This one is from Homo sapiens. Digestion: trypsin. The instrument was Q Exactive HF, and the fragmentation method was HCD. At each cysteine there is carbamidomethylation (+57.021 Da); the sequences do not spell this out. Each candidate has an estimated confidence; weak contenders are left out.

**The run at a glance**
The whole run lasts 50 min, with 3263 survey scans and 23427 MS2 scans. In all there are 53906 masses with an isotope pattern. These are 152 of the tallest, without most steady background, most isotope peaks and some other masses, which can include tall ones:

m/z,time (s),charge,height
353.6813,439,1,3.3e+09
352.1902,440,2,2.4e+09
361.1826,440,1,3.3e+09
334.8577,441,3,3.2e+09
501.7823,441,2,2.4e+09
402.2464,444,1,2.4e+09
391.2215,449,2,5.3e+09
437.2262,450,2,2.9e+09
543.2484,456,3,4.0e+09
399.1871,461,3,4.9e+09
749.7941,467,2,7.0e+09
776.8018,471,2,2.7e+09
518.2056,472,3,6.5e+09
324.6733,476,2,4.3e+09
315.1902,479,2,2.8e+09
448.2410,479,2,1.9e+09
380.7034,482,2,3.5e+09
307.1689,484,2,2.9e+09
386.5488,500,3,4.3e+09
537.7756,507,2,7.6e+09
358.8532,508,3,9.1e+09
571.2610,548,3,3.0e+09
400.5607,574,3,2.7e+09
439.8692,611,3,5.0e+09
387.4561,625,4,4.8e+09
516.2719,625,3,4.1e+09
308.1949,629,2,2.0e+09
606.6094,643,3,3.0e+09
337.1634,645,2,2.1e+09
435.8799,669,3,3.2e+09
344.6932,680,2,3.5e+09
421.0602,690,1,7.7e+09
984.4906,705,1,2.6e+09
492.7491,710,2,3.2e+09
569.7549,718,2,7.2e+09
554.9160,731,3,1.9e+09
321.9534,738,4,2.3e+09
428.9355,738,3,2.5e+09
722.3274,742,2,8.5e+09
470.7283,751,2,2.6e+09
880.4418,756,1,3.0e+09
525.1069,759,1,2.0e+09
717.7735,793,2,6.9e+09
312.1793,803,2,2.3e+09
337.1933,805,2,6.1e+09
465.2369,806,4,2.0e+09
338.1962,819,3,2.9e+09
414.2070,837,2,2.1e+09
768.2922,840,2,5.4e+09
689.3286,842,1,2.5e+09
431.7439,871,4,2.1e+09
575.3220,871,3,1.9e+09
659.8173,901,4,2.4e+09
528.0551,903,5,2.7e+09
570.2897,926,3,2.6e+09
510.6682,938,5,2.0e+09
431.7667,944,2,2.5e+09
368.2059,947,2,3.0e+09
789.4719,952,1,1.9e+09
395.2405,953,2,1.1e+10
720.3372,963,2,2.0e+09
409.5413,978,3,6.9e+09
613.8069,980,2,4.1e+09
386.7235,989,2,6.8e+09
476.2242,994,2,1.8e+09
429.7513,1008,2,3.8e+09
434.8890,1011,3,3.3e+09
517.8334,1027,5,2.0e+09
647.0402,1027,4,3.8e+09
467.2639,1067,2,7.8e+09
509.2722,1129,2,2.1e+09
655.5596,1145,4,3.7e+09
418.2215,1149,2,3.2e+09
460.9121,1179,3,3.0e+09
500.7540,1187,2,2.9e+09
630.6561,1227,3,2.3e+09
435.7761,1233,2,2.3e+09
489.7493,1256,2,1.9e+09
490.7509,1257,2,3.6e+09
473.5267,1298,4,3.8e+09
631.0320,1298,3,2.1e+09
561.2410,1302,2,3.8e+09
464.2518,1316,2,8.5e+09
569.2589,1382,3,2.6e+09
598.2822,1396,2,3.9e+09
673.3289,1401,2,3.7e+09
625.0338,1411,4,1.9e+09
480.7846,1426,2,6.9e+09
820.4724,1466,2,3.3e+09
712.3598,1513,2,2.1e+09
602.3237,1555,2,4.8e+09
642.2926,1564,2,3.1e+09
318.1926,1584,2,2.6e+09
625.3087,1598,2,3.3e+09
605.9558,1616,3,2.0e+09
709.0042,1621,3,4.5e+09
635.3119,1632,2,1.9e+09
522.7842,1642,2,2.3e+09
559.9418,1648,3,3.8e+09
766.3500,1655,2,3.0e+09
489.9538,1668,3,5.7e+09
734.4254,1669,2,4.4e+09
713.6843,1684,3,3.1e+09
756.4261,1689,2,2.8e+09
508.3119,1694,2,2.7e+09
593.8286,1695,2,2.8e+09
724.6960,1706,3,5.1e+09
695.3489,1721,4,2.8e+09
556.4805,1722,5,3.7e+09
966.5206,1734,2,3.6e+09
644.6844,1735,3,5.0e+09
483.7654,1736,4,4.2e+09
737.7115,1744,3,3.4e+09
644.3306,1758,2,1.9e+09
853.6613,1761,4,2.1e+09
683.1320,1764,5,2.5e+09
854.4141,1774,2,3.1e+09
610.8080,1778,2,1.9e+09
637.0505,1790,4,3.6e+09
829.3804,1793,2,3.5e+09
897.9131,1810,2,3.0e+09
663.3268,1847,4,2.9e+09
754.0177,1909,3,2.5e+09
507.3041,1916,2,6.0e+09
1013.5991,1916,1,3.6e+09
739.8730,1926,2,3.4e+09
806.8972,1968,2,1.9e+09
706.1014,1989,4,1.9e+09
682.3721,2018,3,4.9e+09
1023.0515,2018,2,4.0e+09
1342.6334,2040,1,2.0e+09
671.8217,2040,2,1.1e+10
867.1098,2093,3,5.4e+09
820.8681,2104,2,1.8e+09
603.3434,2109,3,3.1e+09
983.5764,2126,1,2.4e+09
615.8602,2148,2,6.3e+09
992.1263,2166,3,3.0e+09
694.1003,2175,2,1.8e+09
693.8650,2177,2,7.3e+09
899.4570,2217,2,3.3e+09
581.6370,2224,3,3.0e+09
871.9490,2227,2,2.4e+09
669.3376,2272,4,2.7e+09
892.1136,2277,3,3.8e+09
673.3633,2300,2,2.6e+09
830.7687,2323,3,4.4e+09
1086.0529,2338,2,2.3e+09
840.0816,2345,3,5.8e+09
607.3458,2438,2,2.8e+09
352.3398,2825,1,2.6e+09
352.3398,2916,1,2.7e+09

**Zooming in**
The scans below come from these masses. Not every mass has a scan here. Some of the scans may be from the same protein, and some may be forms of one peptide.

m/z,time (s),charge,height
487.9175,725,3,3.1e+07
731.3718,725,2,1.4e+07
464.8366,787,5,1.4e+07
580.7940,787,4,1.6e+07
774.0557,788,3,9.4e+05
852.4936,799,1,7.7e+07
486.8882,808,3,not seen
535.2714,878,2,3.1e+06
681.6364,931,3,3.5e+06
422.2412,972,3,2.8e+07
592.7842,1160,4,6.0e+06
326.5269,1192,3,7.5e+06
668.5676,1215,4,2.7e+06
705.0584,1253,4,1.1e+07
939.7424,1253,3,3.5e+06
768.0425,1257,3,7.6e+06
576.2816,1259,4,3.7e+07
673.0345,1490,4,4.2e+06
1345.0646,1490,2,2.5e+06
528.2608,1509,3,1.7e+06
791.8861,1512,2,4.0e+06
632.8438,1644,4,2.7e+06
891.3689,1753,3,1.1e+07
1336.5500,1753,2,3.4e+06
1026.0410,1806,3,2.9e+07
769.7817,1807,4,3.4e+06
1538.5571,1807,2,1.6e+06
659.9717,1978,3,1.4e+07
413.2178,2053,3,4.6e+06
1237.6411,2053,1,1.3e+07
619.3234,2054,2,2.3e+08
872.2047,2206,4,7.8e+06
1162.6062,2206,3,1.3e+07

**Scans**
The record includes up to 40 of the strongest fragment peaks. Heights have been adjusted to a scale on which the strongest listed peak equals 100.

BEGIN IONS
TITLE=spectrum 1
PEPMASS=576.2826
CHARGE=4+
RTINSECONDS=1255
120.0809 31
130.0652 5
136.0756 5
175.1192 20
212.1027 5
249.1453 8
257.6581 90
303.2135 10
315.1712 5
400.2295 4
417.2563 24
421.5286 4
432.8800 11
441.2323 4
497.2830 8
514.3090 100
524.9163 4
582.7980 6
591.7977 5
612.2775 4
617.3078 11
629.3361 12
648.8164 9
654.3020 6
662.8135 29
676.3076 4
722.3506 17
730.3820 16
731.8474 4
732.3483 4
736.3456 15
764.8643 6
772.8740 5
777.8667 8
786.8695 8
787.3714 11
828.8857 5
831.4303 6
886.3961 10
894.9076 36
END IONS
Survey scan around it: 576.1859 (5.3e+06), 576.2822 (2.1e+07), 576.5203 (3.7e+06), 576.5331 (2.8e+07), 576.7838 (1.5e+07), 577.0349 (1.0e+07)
Peak identities: 175.1192 -> y1; 303.2135 -> y2; 417.2563 -> y3; 514.3090 -> y4; 257.6581 -> y4^2+; 629.3361 -> y5; 315.1712 -> y5^2+; 730.3820 -> y6; 831.4303 -> y7; 212.1027 -> b2; 612.2775 -> b5; 441.2323 -> b7^2+; 582.7980 -> b9^2+; 662.8135 -> b10^2+; 736.3456 -> b11^2+; 786.8695 -> b12^2+; 524.9163 -> b12^3+; 894.9076 -> b14^2+; 400.2295 -> y3-17; 497.2830 -> y4-17; 249.1453 -> y4-17^2+; 654.3020 -> b10-17^2+; 777.8667 -> b12-18^2+; 828.8857 -> b13-17^2+; 886.3961 -> b14-17^2+; 120.0809 -> imm F; 787.3714 -> b12^2+ iso1
Possible identities:
- NPDRELRPWCFTTDPNKR - 0.98
From: Plasminogen (PLG, P00747)

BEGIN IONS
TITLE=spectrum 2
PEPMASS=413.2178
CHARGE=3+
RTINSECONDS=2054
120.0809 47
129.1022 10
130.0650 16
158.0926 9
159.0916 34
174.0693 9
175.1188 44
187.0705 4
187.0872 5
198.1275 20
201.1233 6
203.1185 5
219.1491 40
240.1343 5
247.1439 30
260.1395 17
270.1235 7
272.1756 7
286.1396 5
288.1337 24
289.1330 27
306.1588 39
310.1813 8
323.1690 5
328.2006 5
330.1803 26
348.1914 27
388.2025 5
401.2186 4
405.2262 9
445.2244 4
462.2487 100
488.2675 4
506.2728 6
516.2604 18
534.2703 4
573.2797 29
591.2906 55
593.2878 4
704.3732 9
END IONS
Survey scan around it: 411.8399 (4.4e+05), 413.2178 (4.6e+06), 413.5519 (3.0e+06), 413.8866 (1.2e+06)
Peak identities: 175.1188 -> y1; 306.1588 -> y2; 405.2262 -> y3; 203.1185 -> y3^2+; 462.2487 -> y4; 591.2906 -> y5; 704.3732 -> y6; 247.1439 -> b2; 348.1914 -> b3; 534.2703 -> b4; 158.0926 -> y1-17; 289.1330 -> y2-17; 388.2025 -> y3-17; 445.2244 -> y4-17; 573.2797 -> y5-18; 330.1803 -> b3-18; 516.2604 -> b4-18; 219.1491 -> a2; 506.2728 -> a4; 187.0705 -> int(EG); 201.1233 -> int(VT); 260.1395 -> int(TW-28); 270.1235 -> int(TW-18); 286.1396 -> int(EGV); 288.1337 -> int(TW); 401.2186 -> int(TWI); 120.0809 -> imm F; 159.0916 -> imm W
Possible identities:
- FVTWIEGVMR - 0.99
From: Plasminogen (PLG, P00747)

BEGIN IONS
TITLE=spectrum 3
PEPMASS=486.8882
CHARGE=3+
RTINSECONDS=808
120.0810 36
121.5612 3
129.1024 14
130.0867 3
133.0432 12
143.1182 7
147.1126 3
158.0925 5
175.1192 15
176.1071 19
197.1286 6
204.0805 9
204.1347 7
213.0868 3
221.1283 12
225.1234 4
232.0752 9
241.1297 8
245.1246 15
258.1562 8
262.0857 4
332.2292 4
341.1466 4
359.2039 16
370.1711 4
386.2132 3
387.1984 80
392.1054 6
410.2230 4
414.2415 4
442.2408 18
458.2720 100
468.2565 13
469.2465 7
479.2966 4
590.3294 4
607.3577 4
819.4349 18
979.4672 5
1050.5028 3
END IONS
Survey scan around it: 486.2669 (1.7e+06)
Peak identities: 147.1126 -> y1; 204.1347 -> y2; 332.2292 -> y3; 479.2966 -> y4; 607.3577 -> y5; 819.4349 -> y7; 410.2230 -> y7^2+; 979.4672 -> y8; 1050.5028 -> y9; 129.1024 -> y1-18; 130.0867 -> y1-17; 590.3294 -> y5-17; 221.1283 -> a2; 341.1466 -> int(PDQ); 392.1054 -> int(CAC); 120.0810 -> imm F; 133.0432 -> imm C(cam)
Possible identities:
- FTCACPDQFKGK - 0.99
From: Factor VII-activating protease (HABP2, Q14520)

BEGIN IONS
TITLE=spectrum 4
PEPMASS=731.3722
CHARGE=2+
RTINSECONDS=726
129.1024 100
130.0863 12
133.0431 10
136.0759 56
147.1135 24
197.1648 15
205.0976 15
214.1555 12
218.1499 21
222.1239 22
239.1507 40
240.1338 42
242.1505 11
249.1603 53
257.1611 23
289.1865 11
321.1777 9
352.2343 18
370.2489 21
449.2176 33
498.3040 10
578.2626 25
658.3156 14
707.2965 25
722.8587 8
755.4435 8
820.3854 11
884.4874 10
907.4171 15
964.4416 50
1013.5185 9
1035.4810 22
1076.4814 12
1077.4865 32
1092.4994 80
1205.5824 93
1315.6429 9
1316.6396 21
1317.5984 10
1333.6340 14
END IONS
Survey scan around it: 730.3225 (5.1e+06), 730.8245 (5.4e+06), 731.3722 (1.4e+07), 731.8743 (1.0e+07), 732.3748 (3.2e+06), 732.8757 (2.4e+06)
Peak identities: 147.1135 -> y1; 218.1499 -> y2; 289.1865 -> y3; 449.2176 -> y4; 578.2626 -> y5; 707.2965 -> y6; 820.3854 -> y7; 907.4171 -> y8; 964.4416 -> y9; 1035.4810 -> y10; 1092.4994 -> y11; 1205.5824 -> y12; 1333.6340 -> y13; 257.1611 -> b2; 370.2489 -> b3; 498.3040 -> b5; 755.4435 -> b8; 884.4874 -> b9; 1013.5185 -> b10; 1315.6429 -> b13; 658.3156 -> b13^2+; 129.1024 -> y1-18; 130.0863 -> y1-17; 1316.6396 -> y13-17; 239.1507 -> b2-18; 240.1338 -> b2-17; 352.2343 -> b3-18; 722.8587 -> p-17^2+; 214.1555 -> int(QL-28); 242.1505 -> int(QL); 133.0431 -> imm C(cam)
Possible identities:
- KQLGAGSIEECAAK - 0.99
From: Plasminogen (PLG, P00747)

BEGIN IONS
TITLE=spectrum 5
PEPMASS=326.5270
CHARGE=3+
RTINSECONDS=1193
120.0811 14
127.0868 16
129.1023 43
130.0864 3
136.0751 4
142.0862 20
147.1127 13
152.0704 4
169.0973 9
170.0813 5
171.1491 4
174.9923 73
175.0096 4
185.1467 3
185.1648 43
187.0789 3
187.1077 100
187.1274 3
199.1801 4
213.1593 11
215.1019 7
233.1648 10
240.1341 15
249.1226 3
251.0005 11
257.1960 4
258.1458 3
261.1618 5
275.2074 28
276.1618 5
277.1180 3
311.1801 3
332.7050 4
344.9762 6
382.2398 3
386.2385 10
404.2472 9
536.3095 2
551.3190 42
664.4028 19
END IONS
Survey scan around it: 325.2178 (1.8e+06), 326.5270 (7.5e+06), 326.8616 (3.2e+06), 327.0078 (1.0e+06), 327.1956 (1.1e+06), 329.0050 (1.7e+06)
Peak identities: 147.1127 -> y1; 275.2074 -> y2; 404.2472 -> y3; 551.3190 -> y4; 276.1618 -> y4^2+; 664.4028 -> y5; 332.7050 -> y5^2+; 382.2398 -> y6^2+; 215.1019 -> b2; 129.1023 -> y1-18; 130.0864 -> y1-17; 257.1960 -> y2-18; 386.2385 -> y3-18; 187.1077 -> a2; 185.1648 -> int(VL-28); 213.1593 -> int(VL); 233.1648 -> int(LF-28); 240.1341 -> int(EK-18); 249.1226 -> int(FE-28); 258.1458 -> int(EK); 261.1618 -> int(LF); 277.1180 -> int(FE); 120.0811 -> imm F
Possible identities:
- DVVLFEKK - 0.99
From: Plasminogen (PLG, P00747)

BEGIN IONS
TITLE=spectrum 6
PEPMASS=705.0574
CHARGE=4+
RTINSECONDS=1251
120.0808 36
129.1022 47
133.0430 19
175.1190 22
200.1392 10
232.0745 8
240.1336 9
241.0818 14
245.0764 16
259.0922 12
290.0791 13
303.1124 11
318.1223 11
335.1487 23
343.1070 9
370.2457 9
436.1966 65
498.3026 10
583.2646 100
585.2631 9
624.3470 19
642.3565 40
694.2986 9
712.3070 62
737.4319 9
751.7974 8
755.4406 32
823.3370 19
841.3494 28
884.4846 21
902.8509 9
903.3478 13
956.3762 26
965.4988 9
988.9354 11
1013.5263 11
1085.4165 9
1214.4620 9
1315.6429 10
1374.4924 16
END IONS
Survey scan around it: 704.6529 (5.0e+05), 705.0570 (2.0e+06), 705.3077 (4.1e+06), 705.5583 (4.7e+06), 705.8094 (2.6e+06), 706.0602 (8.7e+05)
Against scan 4, the neutral mass is about 1355.47 Da heavier. Shared peaks include that scan's b3, b5, b8, b9 and b10.
Peak identities: 175.1190 -> y1; 335.1487 -> y2; 436.1966 -> y3; 583.2646 -> y4; 712.3070 -> y5; 841.3494 -> y6; 956.3762 -> y7; 1085.4165 -> y8; 1214.4620 -> y9; 1374.4924 -> y10; 751.7974 -> y11^2+; 902.8509 -> y14^2+; 370.2457 -> b3; 498.3026 -> b5; 642.3565 -> b7; 755.4406 -> b8; 884.4846 -> b9; 1013.5263 -> b10; 988.9354 -> b18^2+; 318.1223 -> y2-17; 694.2986 -> y5-18; 823.3370 -> y6-18; 240.1336 -> b2-17; 120.0808 -> b2-18^2+; 624.3470 -> b7-18; 737.4319 -> b8-18; 200.1392 -> int(AK); 232.0745 -> int(CA); 241.0818 -> int(EE-18); 245.0764 -> int(ED); 259.0922 -> int(EE); 290.0791 -> int(EC); 303.1124 -> int(CAA); 133.0430 -> imm C(cam); 903.3478 -> y14^2+ iso1
Possible identities:
- KQLGAGSIEECAAKCEEDEEFTCR - 0.99
From: Plasminogen (PLG, P00747)

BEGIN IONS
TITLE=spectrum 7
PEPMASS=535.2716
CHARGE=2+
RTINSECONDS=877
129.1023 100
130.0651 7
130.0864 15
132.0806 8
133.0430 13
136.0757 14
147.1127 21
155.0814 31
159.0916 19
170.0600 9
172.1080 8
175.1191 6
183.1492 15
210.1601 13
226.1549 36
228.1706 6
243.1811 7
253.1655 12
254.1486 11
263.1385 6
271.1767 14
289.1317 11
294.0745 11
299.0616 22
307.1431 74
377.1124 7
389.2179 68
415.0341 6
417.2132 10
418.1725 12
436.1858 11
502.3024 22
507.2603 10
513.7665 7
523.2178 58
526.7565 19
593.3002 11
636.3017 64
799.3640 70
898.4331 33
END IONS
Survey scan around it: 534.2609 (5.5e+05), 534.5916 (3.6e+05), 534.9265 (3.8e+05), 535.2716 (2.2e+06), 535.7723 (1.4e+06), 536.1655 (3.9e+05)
Peak identities: 147.1127 -> y1; 307.1431 -> y2; 436.1858 -> y3; 523.2178 -> y4; 636.3017 -> y5; 799.3640 -> y6; 898.4331 -> y7; 172.1080 -> b1; 271.1767 -> b2; 129.1023 -> y1-18; 130.0864 -> y1-17; 289.1317 -> y2-18; 418.1725 -> y3-18; 253.1655 -> b2-18; 254.1486 -> b2-17; 417.2132 -> b3-17; 243.1811 -> a2; 526.7565 -> p-17^2+; 263.1385 -> int(VY); 377.1124 -> int(SEC); 133.0430 -> imm C(cam); 136.0757 -> imm Y
Possible identities:
- [Carbamyl]-KVYLSECK - 0.90
From: Plasminogen (PLG, P00747)

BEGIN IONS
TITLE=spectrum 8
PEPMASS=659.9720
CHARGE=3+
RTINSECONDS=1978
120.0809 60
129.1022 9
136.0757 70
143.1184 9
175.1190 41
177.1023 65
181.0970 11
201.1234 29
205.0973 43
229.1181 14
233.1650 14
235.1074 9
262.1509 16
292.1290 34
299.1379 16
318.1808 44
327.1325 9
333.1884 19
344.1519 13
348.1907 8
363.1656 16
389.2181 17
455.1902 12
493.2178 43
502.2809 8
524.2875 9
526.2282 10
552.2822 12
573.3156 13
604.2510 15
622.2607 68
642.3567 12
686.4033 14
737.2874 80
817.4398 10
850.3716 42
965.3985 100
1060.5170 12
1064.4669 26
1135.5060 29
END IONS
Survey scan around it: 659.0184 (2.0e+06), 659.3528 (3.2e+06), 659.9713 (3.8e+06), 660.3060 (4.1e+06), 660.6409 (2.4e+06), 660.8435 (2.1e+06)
Peak identities: 175.1190 -> y1; 262.1509 -> y2; 333.1884 -> y3; 493.2178 -> y4; 622.2607 -> y5; 737.2874 -> y6; 850.3716 -> y7; 965.3985 -> y8; 1064.4669 -> y9; 1135.5060 -> y10; 205.0973 -> b2; 318.1808 -> b3; 389.2181 -> b4; 552.2822 -> b5; 604.2510 -> y5-18; 177.1023 -> a2; 524.2875 -> a5; 201.1234 -> int(DL-28); 229.1181 -> int(DL); 235.1074 -> int(AY); 292.1290 -> int(YQ); 299.1379 -> int(YY-28); 327.1325 -> int(YY); 348.1907 -> int(LAY); 363.1656 -> int(YQA); 455.1902 -> int(YYQ); 526.2282 -> int(AYYQ); 120.0809 -> imm F; 136.0757 -> imm Y
Possible identities:
- GFLAYYQAVDLDECASR - 0.99
From: Complement C1r subcomponent (C1R, P00736)

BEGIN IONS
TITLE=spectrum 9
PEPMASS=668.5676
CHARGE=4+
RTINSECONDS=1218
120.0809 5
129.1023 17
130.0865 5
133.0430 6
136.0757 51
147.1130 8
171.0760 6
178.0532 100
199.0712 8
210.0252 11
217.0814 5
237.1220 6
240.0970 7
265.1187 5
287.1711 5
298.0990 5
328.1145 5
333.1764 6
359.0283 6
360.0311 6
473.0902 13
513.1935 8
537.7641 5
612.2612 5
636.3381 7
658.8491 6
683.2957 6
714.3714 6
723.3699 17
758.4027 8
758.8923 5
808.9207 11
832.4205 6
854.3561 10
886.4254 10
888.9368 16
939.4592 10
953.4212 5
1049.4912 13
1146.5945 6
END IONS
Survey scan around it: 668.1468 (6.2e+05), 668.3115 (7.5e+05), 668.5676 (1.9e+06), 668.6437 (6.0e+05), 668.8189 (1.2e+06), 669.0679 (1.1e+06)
Peak identities: 147.1130 -> y1; 333.1764 -> y3; 832.4205 -> y7; 1146.5945 -> y9; 658.8491 -> y11^2+; 758.4027 -> y13^2+; 808.9207 -> y14^2+; 888.9368 -> y15^2+; 939.4592 -> y16^2+; 217.0814 -> b2; 129.1023 -> y1-18; 130.0865 -> y1-17; 714.3714 -> y12-17^2+; 199.0712 -> b2-18; 328.1145 -> b3-18; 513.1935 -> b5-18; 612.2612 -> b6-18; 133.0430 -> imm C(cam); 136.0757 -> imm Y
Possible identities:
- ESEQGVYTCTAQGIWKNEQKGEK as its M+1 isotope - 0.90
From: Complement C1r subcomponent (C1R, P00736)

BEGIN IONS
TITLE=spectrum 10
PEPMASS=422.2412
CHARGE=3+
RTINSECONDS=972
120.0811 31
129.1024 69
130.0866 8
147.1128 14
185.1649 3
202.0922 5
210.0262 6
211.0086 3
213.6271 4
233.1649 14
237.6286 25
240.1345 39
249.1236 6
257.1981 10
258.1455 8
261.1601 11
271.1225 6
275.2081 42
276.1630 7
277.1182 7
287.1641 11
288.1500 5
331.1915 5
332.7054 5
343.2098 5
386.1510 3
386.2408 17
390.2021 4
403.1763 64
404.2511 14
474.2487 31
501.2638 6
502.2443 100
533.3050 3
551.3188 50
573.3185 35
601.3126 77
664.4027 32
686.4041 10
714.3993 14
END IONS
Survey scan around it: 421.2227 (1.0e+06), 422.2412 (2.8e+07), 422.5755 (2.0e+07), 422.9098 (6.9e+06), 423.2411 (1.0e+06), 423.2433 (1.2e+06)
Compared with scan 5, the neutral mass is about 287.14 Da heavier. The peaks in common include scan 5's y1, y2, y3, y4, y4^2+, y5 and y5^2+. Moved by the same mass: that scan's b2 to 502.2443 (b4 here).
Peak identities: 147.1128 -> y1; 275.2081 -> y2; 404.2511 -> y3; 551.3188 -> y4; 276.1630 -> y4^2+; 664.4027 -> y5; 332.7054 -> y5^2+; 288.1500 -> b2; 403.1763 -> b3; 202.0922 -> b3^2+; 502.2443 -> b4; 601.3126 -> b5; 714.3993 -> b6; 129.1024 -> y1-18; 130.0866 -> y1-17; 257.1981 -> y2-18; 386.2408 -> y3-18; 533.3050 -> y4-18; 271.1225 -> b2-17; 386.1510 -> b3-17; 474.2487 -> a4; 573.3185 -> a5; 686.4041 -> a6; 233.1649 -> int(LF-28); 240.1345 -> int(EK-18); 249.1236 -> int(FE-28); 258.1455 -> int(EK); 261.1601 -> int(LF); 277.1182 -> int(FE); 390.2021 -> int(LFE); 120.0811 -> imm F
Possible identities:
- MRDVVLFEKK - 0.99
From: Plasminogen (PLG, P00747)

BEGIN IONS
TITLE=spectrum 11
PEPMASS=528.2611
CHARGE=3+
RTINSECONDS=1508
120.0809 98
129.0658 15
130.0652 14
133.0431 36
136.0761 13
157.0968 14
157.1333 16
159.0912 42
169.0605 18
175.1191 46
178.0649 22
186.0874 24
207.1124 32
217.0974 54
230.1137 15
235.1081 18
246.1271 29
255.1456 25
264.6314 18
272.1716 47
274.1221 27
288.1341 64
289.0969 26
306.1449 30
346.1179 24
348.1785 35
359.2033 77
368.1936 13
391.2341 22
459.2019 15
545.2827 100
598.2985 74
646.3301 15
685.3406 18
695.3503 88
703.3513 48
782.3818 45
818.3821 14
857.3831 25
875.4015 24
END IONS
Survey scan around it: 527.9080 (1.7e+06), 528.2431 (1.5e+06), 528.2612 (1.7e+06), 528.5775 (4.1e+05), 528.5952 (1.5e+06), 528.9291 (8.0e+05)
Peak identities: 175.1191 -> y1; 598.2985 -> y4; 695.3503 -> y5; 348.1785 -> y5^2+; 782.3818 -> y6; 186.0874 -> b2; 346.1179 -> b3; 459.2019 -> b4; 169.0605 -> b2-17; 133.0431 -> imm C(cam); 136.0761 -> imm Y
Possible identities:
- GQCLITQSPPYYR - 0.99
From: Factor VII-activating protease (HABP2, Q14520)
Looks chimeric with: FSAICQGDGTWSPR, charge 3, m/z 527.91; its peaks: 235.1081 -> b2; 272.1716 -> y2; 306.1449 -> b3; 359.2033 -> y3; 545.2827 -> y4; 646.3301 -> y5; 703.3513 -> y6; 818.3821 -> y7; 875.4015 -> y8

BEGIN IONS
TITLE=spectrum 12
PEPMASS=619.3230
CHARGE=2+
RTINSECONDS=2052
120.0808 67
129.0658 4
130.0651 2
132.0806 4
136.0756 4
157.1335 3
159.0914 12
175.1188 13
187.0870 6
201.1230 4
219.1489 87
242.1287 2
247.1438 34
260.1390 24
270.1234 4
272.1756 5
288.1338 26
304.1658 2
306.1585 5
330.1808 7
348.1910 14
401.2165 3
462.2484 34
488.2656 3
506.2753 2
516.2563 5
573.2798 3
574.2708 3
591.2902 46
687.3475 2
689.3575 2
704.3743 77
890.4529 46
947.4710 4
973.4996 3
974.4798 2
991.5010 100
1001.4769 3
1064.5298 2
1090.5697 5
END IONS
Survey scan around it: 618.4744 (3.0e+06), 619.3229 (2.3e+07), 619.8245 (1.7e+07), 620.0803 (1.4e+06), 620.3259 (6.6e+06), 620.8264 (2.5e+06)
Same neutral mass as scan 2, in a different charge state and at about the same time. Shared peaks include scan 2's b2, b3, y1, y2, y4, y5 and y6.
Peak identities: 175.1188 -> y1; 306.1585 -> y2; 462.2484 -> y4; 591.2902 -> y5; 704.3743 -> y6; 890.4529 -> y7; 991.5010 -> y8; 1090.5697 -> y9; 247.1438 -> b2; 348.1910 -> b3; 573.2798 -> y5-18; 687.3475 -> y6-17; 973.4996 -> y8-18; 974.4798 -> y8-17; 330.1808 -> b3-18; 516.2563 -> b4-18; 219.1489 -> a2; 201.1230 -> int(VT); 260.1390 -> int(TW-28); 270.1234 -> int(TW-18); 288.1338 -> int(TW); 401.2165 -> int(TWI); 120.0808 -> imm F; 159.0914 -> imm W
Possible identities:
- FVTWIEGVMR - 0.99
From: Plasminogen (PLG, P00747)

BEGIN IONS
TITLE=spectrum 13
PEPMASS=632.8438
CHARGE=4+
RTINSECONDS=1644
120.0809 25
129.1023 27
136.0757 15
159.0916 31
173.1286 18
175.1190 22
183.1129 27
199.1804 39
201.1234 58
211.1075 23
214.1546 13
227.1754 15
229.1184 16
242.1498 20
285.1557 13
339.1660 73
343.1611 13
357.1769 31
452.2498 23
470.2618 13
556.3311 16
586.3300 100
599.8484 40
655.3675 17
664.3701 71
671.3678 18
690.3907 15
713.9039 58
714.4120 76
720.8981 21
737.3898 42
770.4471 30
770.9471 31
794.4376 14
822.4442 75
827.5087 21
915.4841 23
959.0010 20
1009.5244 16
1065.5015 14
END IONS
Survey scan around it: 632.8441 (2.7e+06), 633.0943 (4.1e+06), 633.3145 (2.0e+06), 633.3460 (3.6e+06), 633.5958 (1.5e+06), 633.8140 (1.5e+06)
Peak identities: 175.1190 -> y1; 690.3907 -> y6; 737.3898 -> y13^2+; 822.4442 -> y15^2+; 915.4841 -> y16^2+; 959.0010 -> y17^2+; 1009.5244 -> y18^2+; 227.1754 -> b2; 199.1804 -> a2; 285.1557 -> int(QGV); 136.0757 -> imm Y; 159.0916 -> imm W
Possible identities:
- ILQGVTSWGLGCARPNKPGVYVR - 0.90
From: Plasminogen (PLG, P00747)

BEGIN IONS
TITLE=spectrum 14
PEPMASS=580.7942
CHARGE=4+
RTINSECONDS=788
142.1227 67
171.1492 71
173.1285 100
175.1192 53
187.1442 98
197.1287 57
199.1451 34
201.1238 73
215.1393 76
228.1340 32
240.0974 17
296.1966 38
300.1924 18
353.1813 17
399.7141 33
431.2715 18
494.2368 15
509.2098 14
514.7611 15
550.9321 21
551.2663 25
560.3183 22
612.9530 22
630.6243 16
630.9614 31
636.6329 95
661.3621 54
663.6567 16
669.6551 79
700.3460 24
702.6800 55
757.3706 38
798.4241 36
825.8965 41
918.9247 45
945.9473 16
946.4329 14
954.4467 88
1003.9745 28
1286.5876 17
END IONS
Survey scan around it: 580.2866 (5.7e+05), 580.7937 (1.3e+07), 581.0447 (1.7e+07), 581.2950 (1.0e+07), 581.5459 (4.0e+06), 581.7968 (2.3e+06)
Peak identities: 175.1192 -> y1; 431.2715 -> y3; 560.3183 -> y4; 661.3621 -> y5; 798.4241 -> y6; 399.7141 -> y6^2+; 514.7611 -> y8^2+; 1286.5876 -> y10; 700.3460 -> y11^2+; 757.3706 -> y12^2+; 825.8965 -> y13^2+; 550.9321 -> y13^3+; 918.9247 -> y15^2+; 612.9530 -> y15^3+; 954.4467 -> y16^2+; 636.6329 -> y16^3+; 1003.9745 -> y17^2+; 669.6551 -> y17^3+; 702.6800 -> y18^3+; 215.1393 -> b2; 197.1287 -> b2-18; 296.1966 -> b3-18; 187.1442 -> a2; 171.1492 -> int(VV-28); 173.1285 -> int(TV-28); 199.1451 -> int(VV); 201.1238 -> int(TV); 228.1340 -> int(NI); 300.1924 -> int(TVV); 494.2368 -> int(EHNI); 551.2663 -> y13^3+ iso1
Possible identities:
- ITVVAGEHNIEETEHTEQKR - 0.99
From: Coagulation factor IX (F9, P00740)

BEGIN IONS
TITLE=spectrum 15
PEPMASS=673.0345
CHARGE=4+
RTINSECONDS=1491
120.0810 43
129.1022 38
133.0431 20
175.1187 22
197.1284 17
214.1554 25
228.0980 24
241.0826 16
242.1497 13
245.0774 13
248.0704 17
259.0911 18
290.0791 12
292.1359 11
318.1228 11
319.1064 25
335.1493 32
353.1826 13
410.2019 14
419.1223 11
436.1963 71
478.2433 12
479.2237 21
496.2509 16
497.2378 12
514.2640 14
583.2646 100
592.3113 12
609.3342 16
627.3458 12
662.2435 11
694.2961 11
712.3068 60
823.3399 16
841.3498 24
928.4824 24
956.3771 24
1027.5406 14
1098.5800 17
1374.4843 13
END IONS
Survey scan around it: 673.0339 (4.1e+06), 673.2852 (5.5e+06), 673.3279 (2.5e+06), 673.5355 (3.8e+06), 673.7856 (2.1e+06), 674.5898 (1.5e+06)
Relative to scan 6, the neutral mass is about 128.09 Da lighter. The peaks in common include that scan's y1, y2, y3, y4, y5, y6, y7 and y10. Moved by the same mass: scan 6's b3 to 242.1497 (b2 here), b7 to 514.2640 (b6 here), b8 to 627.3458 (b7 here).
Peak identities: 175.1187 -> y1; 335.1493 -> y2; 436.1963 -> y3; 583.2646 -> y4; 292.1359 -> y4^2+; 712.3068 -> y5; 841.3498 -> y6; 956.3771 -> y7; 1374.4843 -> y10; 242.1497 -> b2; 514.2640 -> b6; 627.3458 -> b7; 318.1228 -> y2-17; 694.2961 -> y5-18; 823.3399 -> y6-18; 353.1826 -> b4-17; 410.2019 -> b5-17; 496.2509 -> b6-18; 497.2378 -> b6-17; 609.3342 -> b7-18; 214.1554 -> a2; 241.0826 -> int(EE-18); 245.0774 -> int(ED); 259.0911 -> int(EE); 290.0791 -> int(EC); 419.1223 -> int(EEC); 120.0810 -> imm F; 133.0431 -> imm C(cam)
Possible identities:
- QLGAGSIEECAAKCEEDEEFTCR - 0.99
From: Plasminogen (PLG, P00747)
Looks chimeric with: SCAVAEYGVYVK, charge 2, m/z 673.33; its peaks: 248.0704 -> b2; 319.1064 -> b3; 928.4824 -> y8; 1027.5406 -> y9; 1098.5800 -> y10

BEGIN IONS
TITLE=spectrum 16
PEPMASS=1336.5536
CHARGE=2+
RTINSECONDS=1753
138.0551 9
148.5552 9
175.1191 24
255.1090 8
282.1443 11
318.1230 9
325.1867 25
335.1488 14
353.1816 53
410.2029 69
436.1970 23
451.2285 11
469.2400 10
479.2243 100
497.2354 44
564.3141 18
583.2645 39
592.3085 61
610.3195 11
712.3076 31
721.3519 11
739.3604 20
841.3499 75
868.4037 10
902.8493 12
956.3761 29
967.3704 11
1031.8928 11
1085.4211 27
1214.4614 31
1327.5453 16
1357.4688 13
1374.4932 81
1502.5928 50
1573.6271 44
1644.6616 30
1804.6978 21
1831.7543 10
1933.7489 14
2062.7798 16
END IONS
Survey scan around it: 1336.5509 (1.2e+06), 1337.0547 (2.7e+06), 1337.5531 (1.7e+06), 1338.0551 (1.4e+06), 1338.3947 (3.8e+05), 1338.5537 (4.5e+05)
Relative to scan 15, the neutral mass is about 17.02 Da lighter. Recurring here: that scan's y1, y2, y3, y4, y5, y6, y7 and y10. Shifted by that mass: scan 15's b6 to 497.2354, b7 to 610.3195.
Peak identities: 175.1191 -> y1; 335.1488 -> y2; 436.1970 -> y3; 583.2645 -> y4; 712.3076 -> y5; 841.3499 -> y6; 956.3761 -> y7; 1085.4211 -> y8; 1214.4614 -> y9; 1374.4932 -> y10; 1502.5928 -> y11; 1573.6271 -> y12; 1644.6616 -> y13; 1804.6978 -> y14; 902.8493 -> y14^2+; 1933.7489 -> y15; 967.3704 -> y15^2+; 2062.7798 -> y16; 1031.8928 -> y16^2+; 282.1443 -> b3; 353.1816 -> b4; 410.2029 -> b5; 497.2354 -> b6; 610.3195 -> b7; 739.3604 -> b8; 868.4037 -> b9; 1831.7543 -> b17; 318.1230 -> y2-17; 1357.4688 -> y10-17; 479.2243 -> b6-18; 592.3085 -> b7-18; 721.3519 -> b8-18; 325.1867 -> a4; 469.2400 -> a6; 1327.5453 -> p-18^2+
Possible identities:
- [Gln->pyro-Glu]-QLGAGSIEECAAKCEEDEEFTCR - 0.99
From: Plasminogen (PLG, P00747)

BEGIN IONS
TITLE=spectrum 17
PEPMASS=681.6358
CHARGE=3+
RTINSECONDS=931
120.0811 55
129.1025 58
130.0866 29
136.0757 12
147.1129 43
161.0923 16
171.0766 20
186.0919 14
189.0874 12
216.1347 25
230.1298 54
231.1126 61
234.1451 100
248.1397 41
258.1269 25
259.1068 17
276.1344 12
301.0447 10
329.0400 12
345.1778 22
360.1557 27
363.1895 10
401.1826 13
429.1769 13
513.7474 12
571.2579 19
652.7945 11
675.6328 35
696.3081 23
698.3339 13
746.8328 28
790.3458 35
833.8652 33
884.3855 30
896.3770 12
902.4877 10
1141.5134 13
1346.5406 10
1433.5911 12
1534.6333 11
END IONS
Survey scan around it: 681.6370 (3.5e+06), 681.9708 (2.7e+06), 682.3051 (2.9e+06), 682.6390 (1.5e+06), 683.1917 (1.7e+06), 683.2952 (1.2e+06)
Peak identities: 147.1129 -> y1; 234.1451 -> y2; 363.1895 -> y3; 698.3339 -> y6; 513.7474 -> y9^2+; 1141.5134 -> y10; 571.2579 -> y10^2+; 652.7945 -> y11^2+; 696.3081 -> y12^2+; 746.8328 -> y13^2+; 790.3458 -> y14^2+; 833.8652 -> y15^2+; 884.3855 -> y16^2+; 276.1344 -> b2; 129.1025 -> y1-18; 130.0866 -> y1-17; 216.1347 -> y2-18; 345.1778 -> y3-18; 258.1269 -> b2-18; 259.1068 -> b2-17; 360.1557 -> b3-17; 896.3770 -> b16-18^2+; 248.1397 -> a2; 675.6328 -> p-18^3+; 161.0923 -> int(TS-28); 171.0766 -> int(TS-18); 189.0874 -> int(TS); 120.0811 -> imm F; 136.0757 -> imm Y
Possible identities:
- QFTSSTSYN[Deamidated]RGDSTFESK - 0.98
From: Fibrinogen alpha chain (FGA, P02671)

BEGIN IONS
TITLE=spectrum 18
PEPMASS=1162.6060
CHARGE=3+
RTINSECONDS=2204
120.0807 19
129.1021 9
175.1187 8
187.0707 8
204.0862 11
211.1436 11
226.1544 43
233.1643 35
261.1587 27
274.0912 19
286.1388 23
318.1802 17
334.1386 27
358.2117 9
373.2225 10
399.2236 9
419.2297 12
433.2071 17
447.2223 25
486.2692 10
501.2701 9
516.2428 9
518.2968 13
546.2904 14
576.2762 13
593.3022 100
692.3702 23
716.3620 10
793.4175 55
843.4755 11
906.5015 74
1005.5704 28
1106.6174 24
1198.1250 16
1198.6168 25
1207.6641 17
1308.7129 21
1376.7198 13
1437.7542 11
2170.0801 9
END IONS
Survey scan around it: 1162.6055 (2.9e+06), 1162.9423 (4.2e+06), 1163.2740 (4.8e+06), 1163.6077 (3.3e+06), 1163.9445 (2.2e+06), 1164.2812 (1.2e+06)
Peak identities: 175.1187 -> y1; 593.3022 -> y5; 692.3702 -> y6; 793.4175 -> y7; 906.5015 -> y8; 1005.5704 -> y9; 1106.6174 -> y10; 1207.6641 -> y11; 1308.7129 -> y12; 1437.7542 -> y13; 2170.0801 -> y19; 1198.1250 -> y21^2+; 1376.7198 -> y24^2+; 261.1587 -> b2; 318.1802 -> b3; 447.2223 -> b4; 546.2904 -> b5; 576.2762 -> y5-17; 716.3620 -> b7-18; 233.1643 -> a2; 419.2297 -> a4; 518.2968 -> a5; 187.0707 -> int(GE); 211.1436 -> int(PL); 226.1544 -> int(PK); 286.1388 -> int(GEV); 334.1386 -> int(FGE); 358.2117 -> int(PLF); 373.2225 -> int(FPK); 399.2236 -> int(TSPL); 433.2071 -> int(FGEV); 486.2692 -> int(PKPY); 120.0807 -> imm F; 1198.6168 -> y21^2+ iso1
Possible identities:
- LFGEVTSPLFPKPYPNNFETTTVITVPTGYR - 0.99
From: Complement C1r subcomponent (C1R, P00736)

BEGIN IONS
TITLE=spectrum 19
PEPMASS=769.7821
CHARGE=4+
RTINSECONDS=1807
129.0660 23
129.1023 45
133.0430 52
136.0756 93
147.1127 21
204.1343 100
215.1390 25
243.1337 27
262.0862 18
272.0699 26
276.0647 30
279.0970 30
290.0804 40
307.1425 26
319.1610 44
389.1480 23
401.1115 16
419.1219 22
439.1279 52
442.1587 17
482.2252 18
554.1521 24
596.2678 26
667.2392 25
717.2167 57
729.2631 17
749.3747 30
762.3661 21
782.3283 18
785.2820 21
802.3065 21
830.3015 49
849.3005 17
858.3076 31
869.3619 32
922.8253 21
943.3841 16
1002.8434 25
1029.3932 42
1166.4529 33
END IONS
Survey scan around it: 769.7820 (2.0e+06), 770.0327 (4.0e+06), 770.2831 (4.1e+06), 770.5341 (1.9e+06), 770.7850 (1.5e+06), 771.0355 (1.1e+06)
Peak identities: 147.1127 -> y1; 204.1343 -> y2; 319.1610 -> y3; 482.2252 -> y4; 596.2678 -> y5; 782.3283 -> y7; 869.3619 -> y8; 1029.3932 -> y9; 1166.4529 -> y10; 729.2631 -> y12^2+; 858.3076 -> y14^2+; 922.8253 -> y15^2+; 1002.8434 -> y16^2+; 279.0970 -> b2; 442.1587 -> b3; 717.2167 -> b5; 830.3015 -> b6; 943.3841 -> b7; 129.1023 -> y1-18; 849.3005 -> y14-18^2+; 802.3065 -> a6; 215.1390 -> int(LE-28); 243.1337 -> int(LE); 262.0862 -> int(EC-28); 272.0699 -> int(EC-18); 276.0647 -> int(CD); 290.0804 -> int(EC); 389.1480 -> int(CDI); 401.1115 -> int(ECE-18); 419.1219 -> int(ECE); 439.1279 -> int(DYC); 554.1521 -> int(DYCD); 133.0430 -> imm C(cam); 136.0756 -> imm Y
Possible identities:
- YDYCDILECEEECMHCSGENYDGK - 0.99
From: Plasminogen (PLG, P00747)

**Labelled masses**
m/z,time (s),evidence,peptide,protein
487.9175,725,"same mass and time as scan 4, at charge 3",KQLGAGSIEECAAK,PLG
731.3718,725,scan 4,KQLGAGSIEECAAK,PLG
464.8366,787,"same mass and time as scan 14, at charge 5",ITVVAGEHNIEETEHTEQKR,F9
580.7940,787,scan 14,ITVVAGEHNIEETEHTEQKR,F9
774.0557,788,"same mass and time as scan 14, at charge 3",ITVVAGEHNIEETEHTEQKR,F9
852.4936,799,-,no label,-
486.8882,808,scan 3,FTCACPDQFKGK,HABP2
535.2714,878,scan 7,[Carbamyl]-KVYLSECK,PLG
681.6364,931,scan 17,QFTSSTSYN[Deamidated]RGDSTFESK,FGA
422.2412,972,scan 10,MRDVVLFEKK,PLG
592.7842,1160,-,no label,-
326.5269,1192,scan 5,DVVLFEKK,PLG
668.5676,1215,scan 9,ESEQGVYTCTAQGIWKNEQKGEK as its M+1 isotope,C1R
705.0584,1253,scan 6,KQLGAGSIEECAAKCEEDEEFTCR,PLG
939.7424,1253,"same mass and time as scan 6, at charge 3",KQLGAGSIEECAAKCEEDEEFTCR,PLG
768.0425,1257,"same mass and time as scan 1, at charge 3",NPDRELRPWCFTTDPNKR,PLG
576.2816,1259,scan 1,NPDRELRPWCFTTDPNKR,PLG
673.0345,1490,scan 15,QLGAGSIEECAAKCEEDEEFTCR,PLG
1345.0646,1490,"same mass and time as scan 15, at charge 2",QLGAGSIEECAAKCEEDEEFTCR,PLG
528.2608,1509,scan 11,GQCLITQSPPYYR,HABP2
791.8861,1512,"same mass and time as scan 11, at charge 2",GQCLITQSPPYYR,HABP2
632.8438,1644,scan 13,ILQGVTSWGLGCARPNKPGVYVR,PLG
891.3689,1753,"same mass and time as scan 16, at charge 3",[Gln->pyro-Glu]-QLGAGSIEECAAKCEEDEEFTCR,PLG
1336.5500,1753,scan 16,[Gln->pyro-Glu]-QLGAGSIEECAAKCEEDEEFTCR,PLG
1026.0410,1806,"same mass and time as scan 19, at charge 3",YDYCDILECEEECMHCSGENYDGK,PLG
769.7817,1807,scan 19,YDYCDILECEEECMHCSGENYDGK,PLG
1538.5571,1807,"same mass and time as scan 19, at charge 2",YDYCDILECEEECMHCSGENYDGK,PLG
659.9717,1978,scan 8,GFLAYYQAVDLDECASR,C1R
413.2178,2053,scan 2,FVTWIEGVMR,PLG
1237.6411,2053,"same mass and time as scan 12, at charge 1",FVTWIEGVMR,PLG
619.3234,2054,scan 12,FVTWIEGVMR,PLG
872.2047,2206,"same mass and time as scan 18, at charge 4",LFGEVTSPLFPKPYPNNFETTTVITVPTGYR,C1R
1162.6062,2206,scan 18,LFGEVTSPLFPKPYPNNFETTTVITVPTGYR,C1R

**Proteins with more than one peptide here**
- Scans 1, 2, 4, 5, 6, 7, 10, 12, 13, 15, 16 and 19: 10 peptides of Plasminogen (PLG, P00747). These scans cover residues 39-62, 88-104, 173-196, 236-253, 773-795 and 799-808 of its 810 residues.
- Scans 3 and 11: 2 peptides of Factor VII-activating protease (HABP2, Q14520). These scans cover residues 123-135 and 174-185 of its 560 residues.
- Scans 8, 9 and 18: 3 peptides of Complement C1r subcomponent (C1R, P00736). These scans cover residues 25-55, 133-149 and 421-443 of its 705 residues.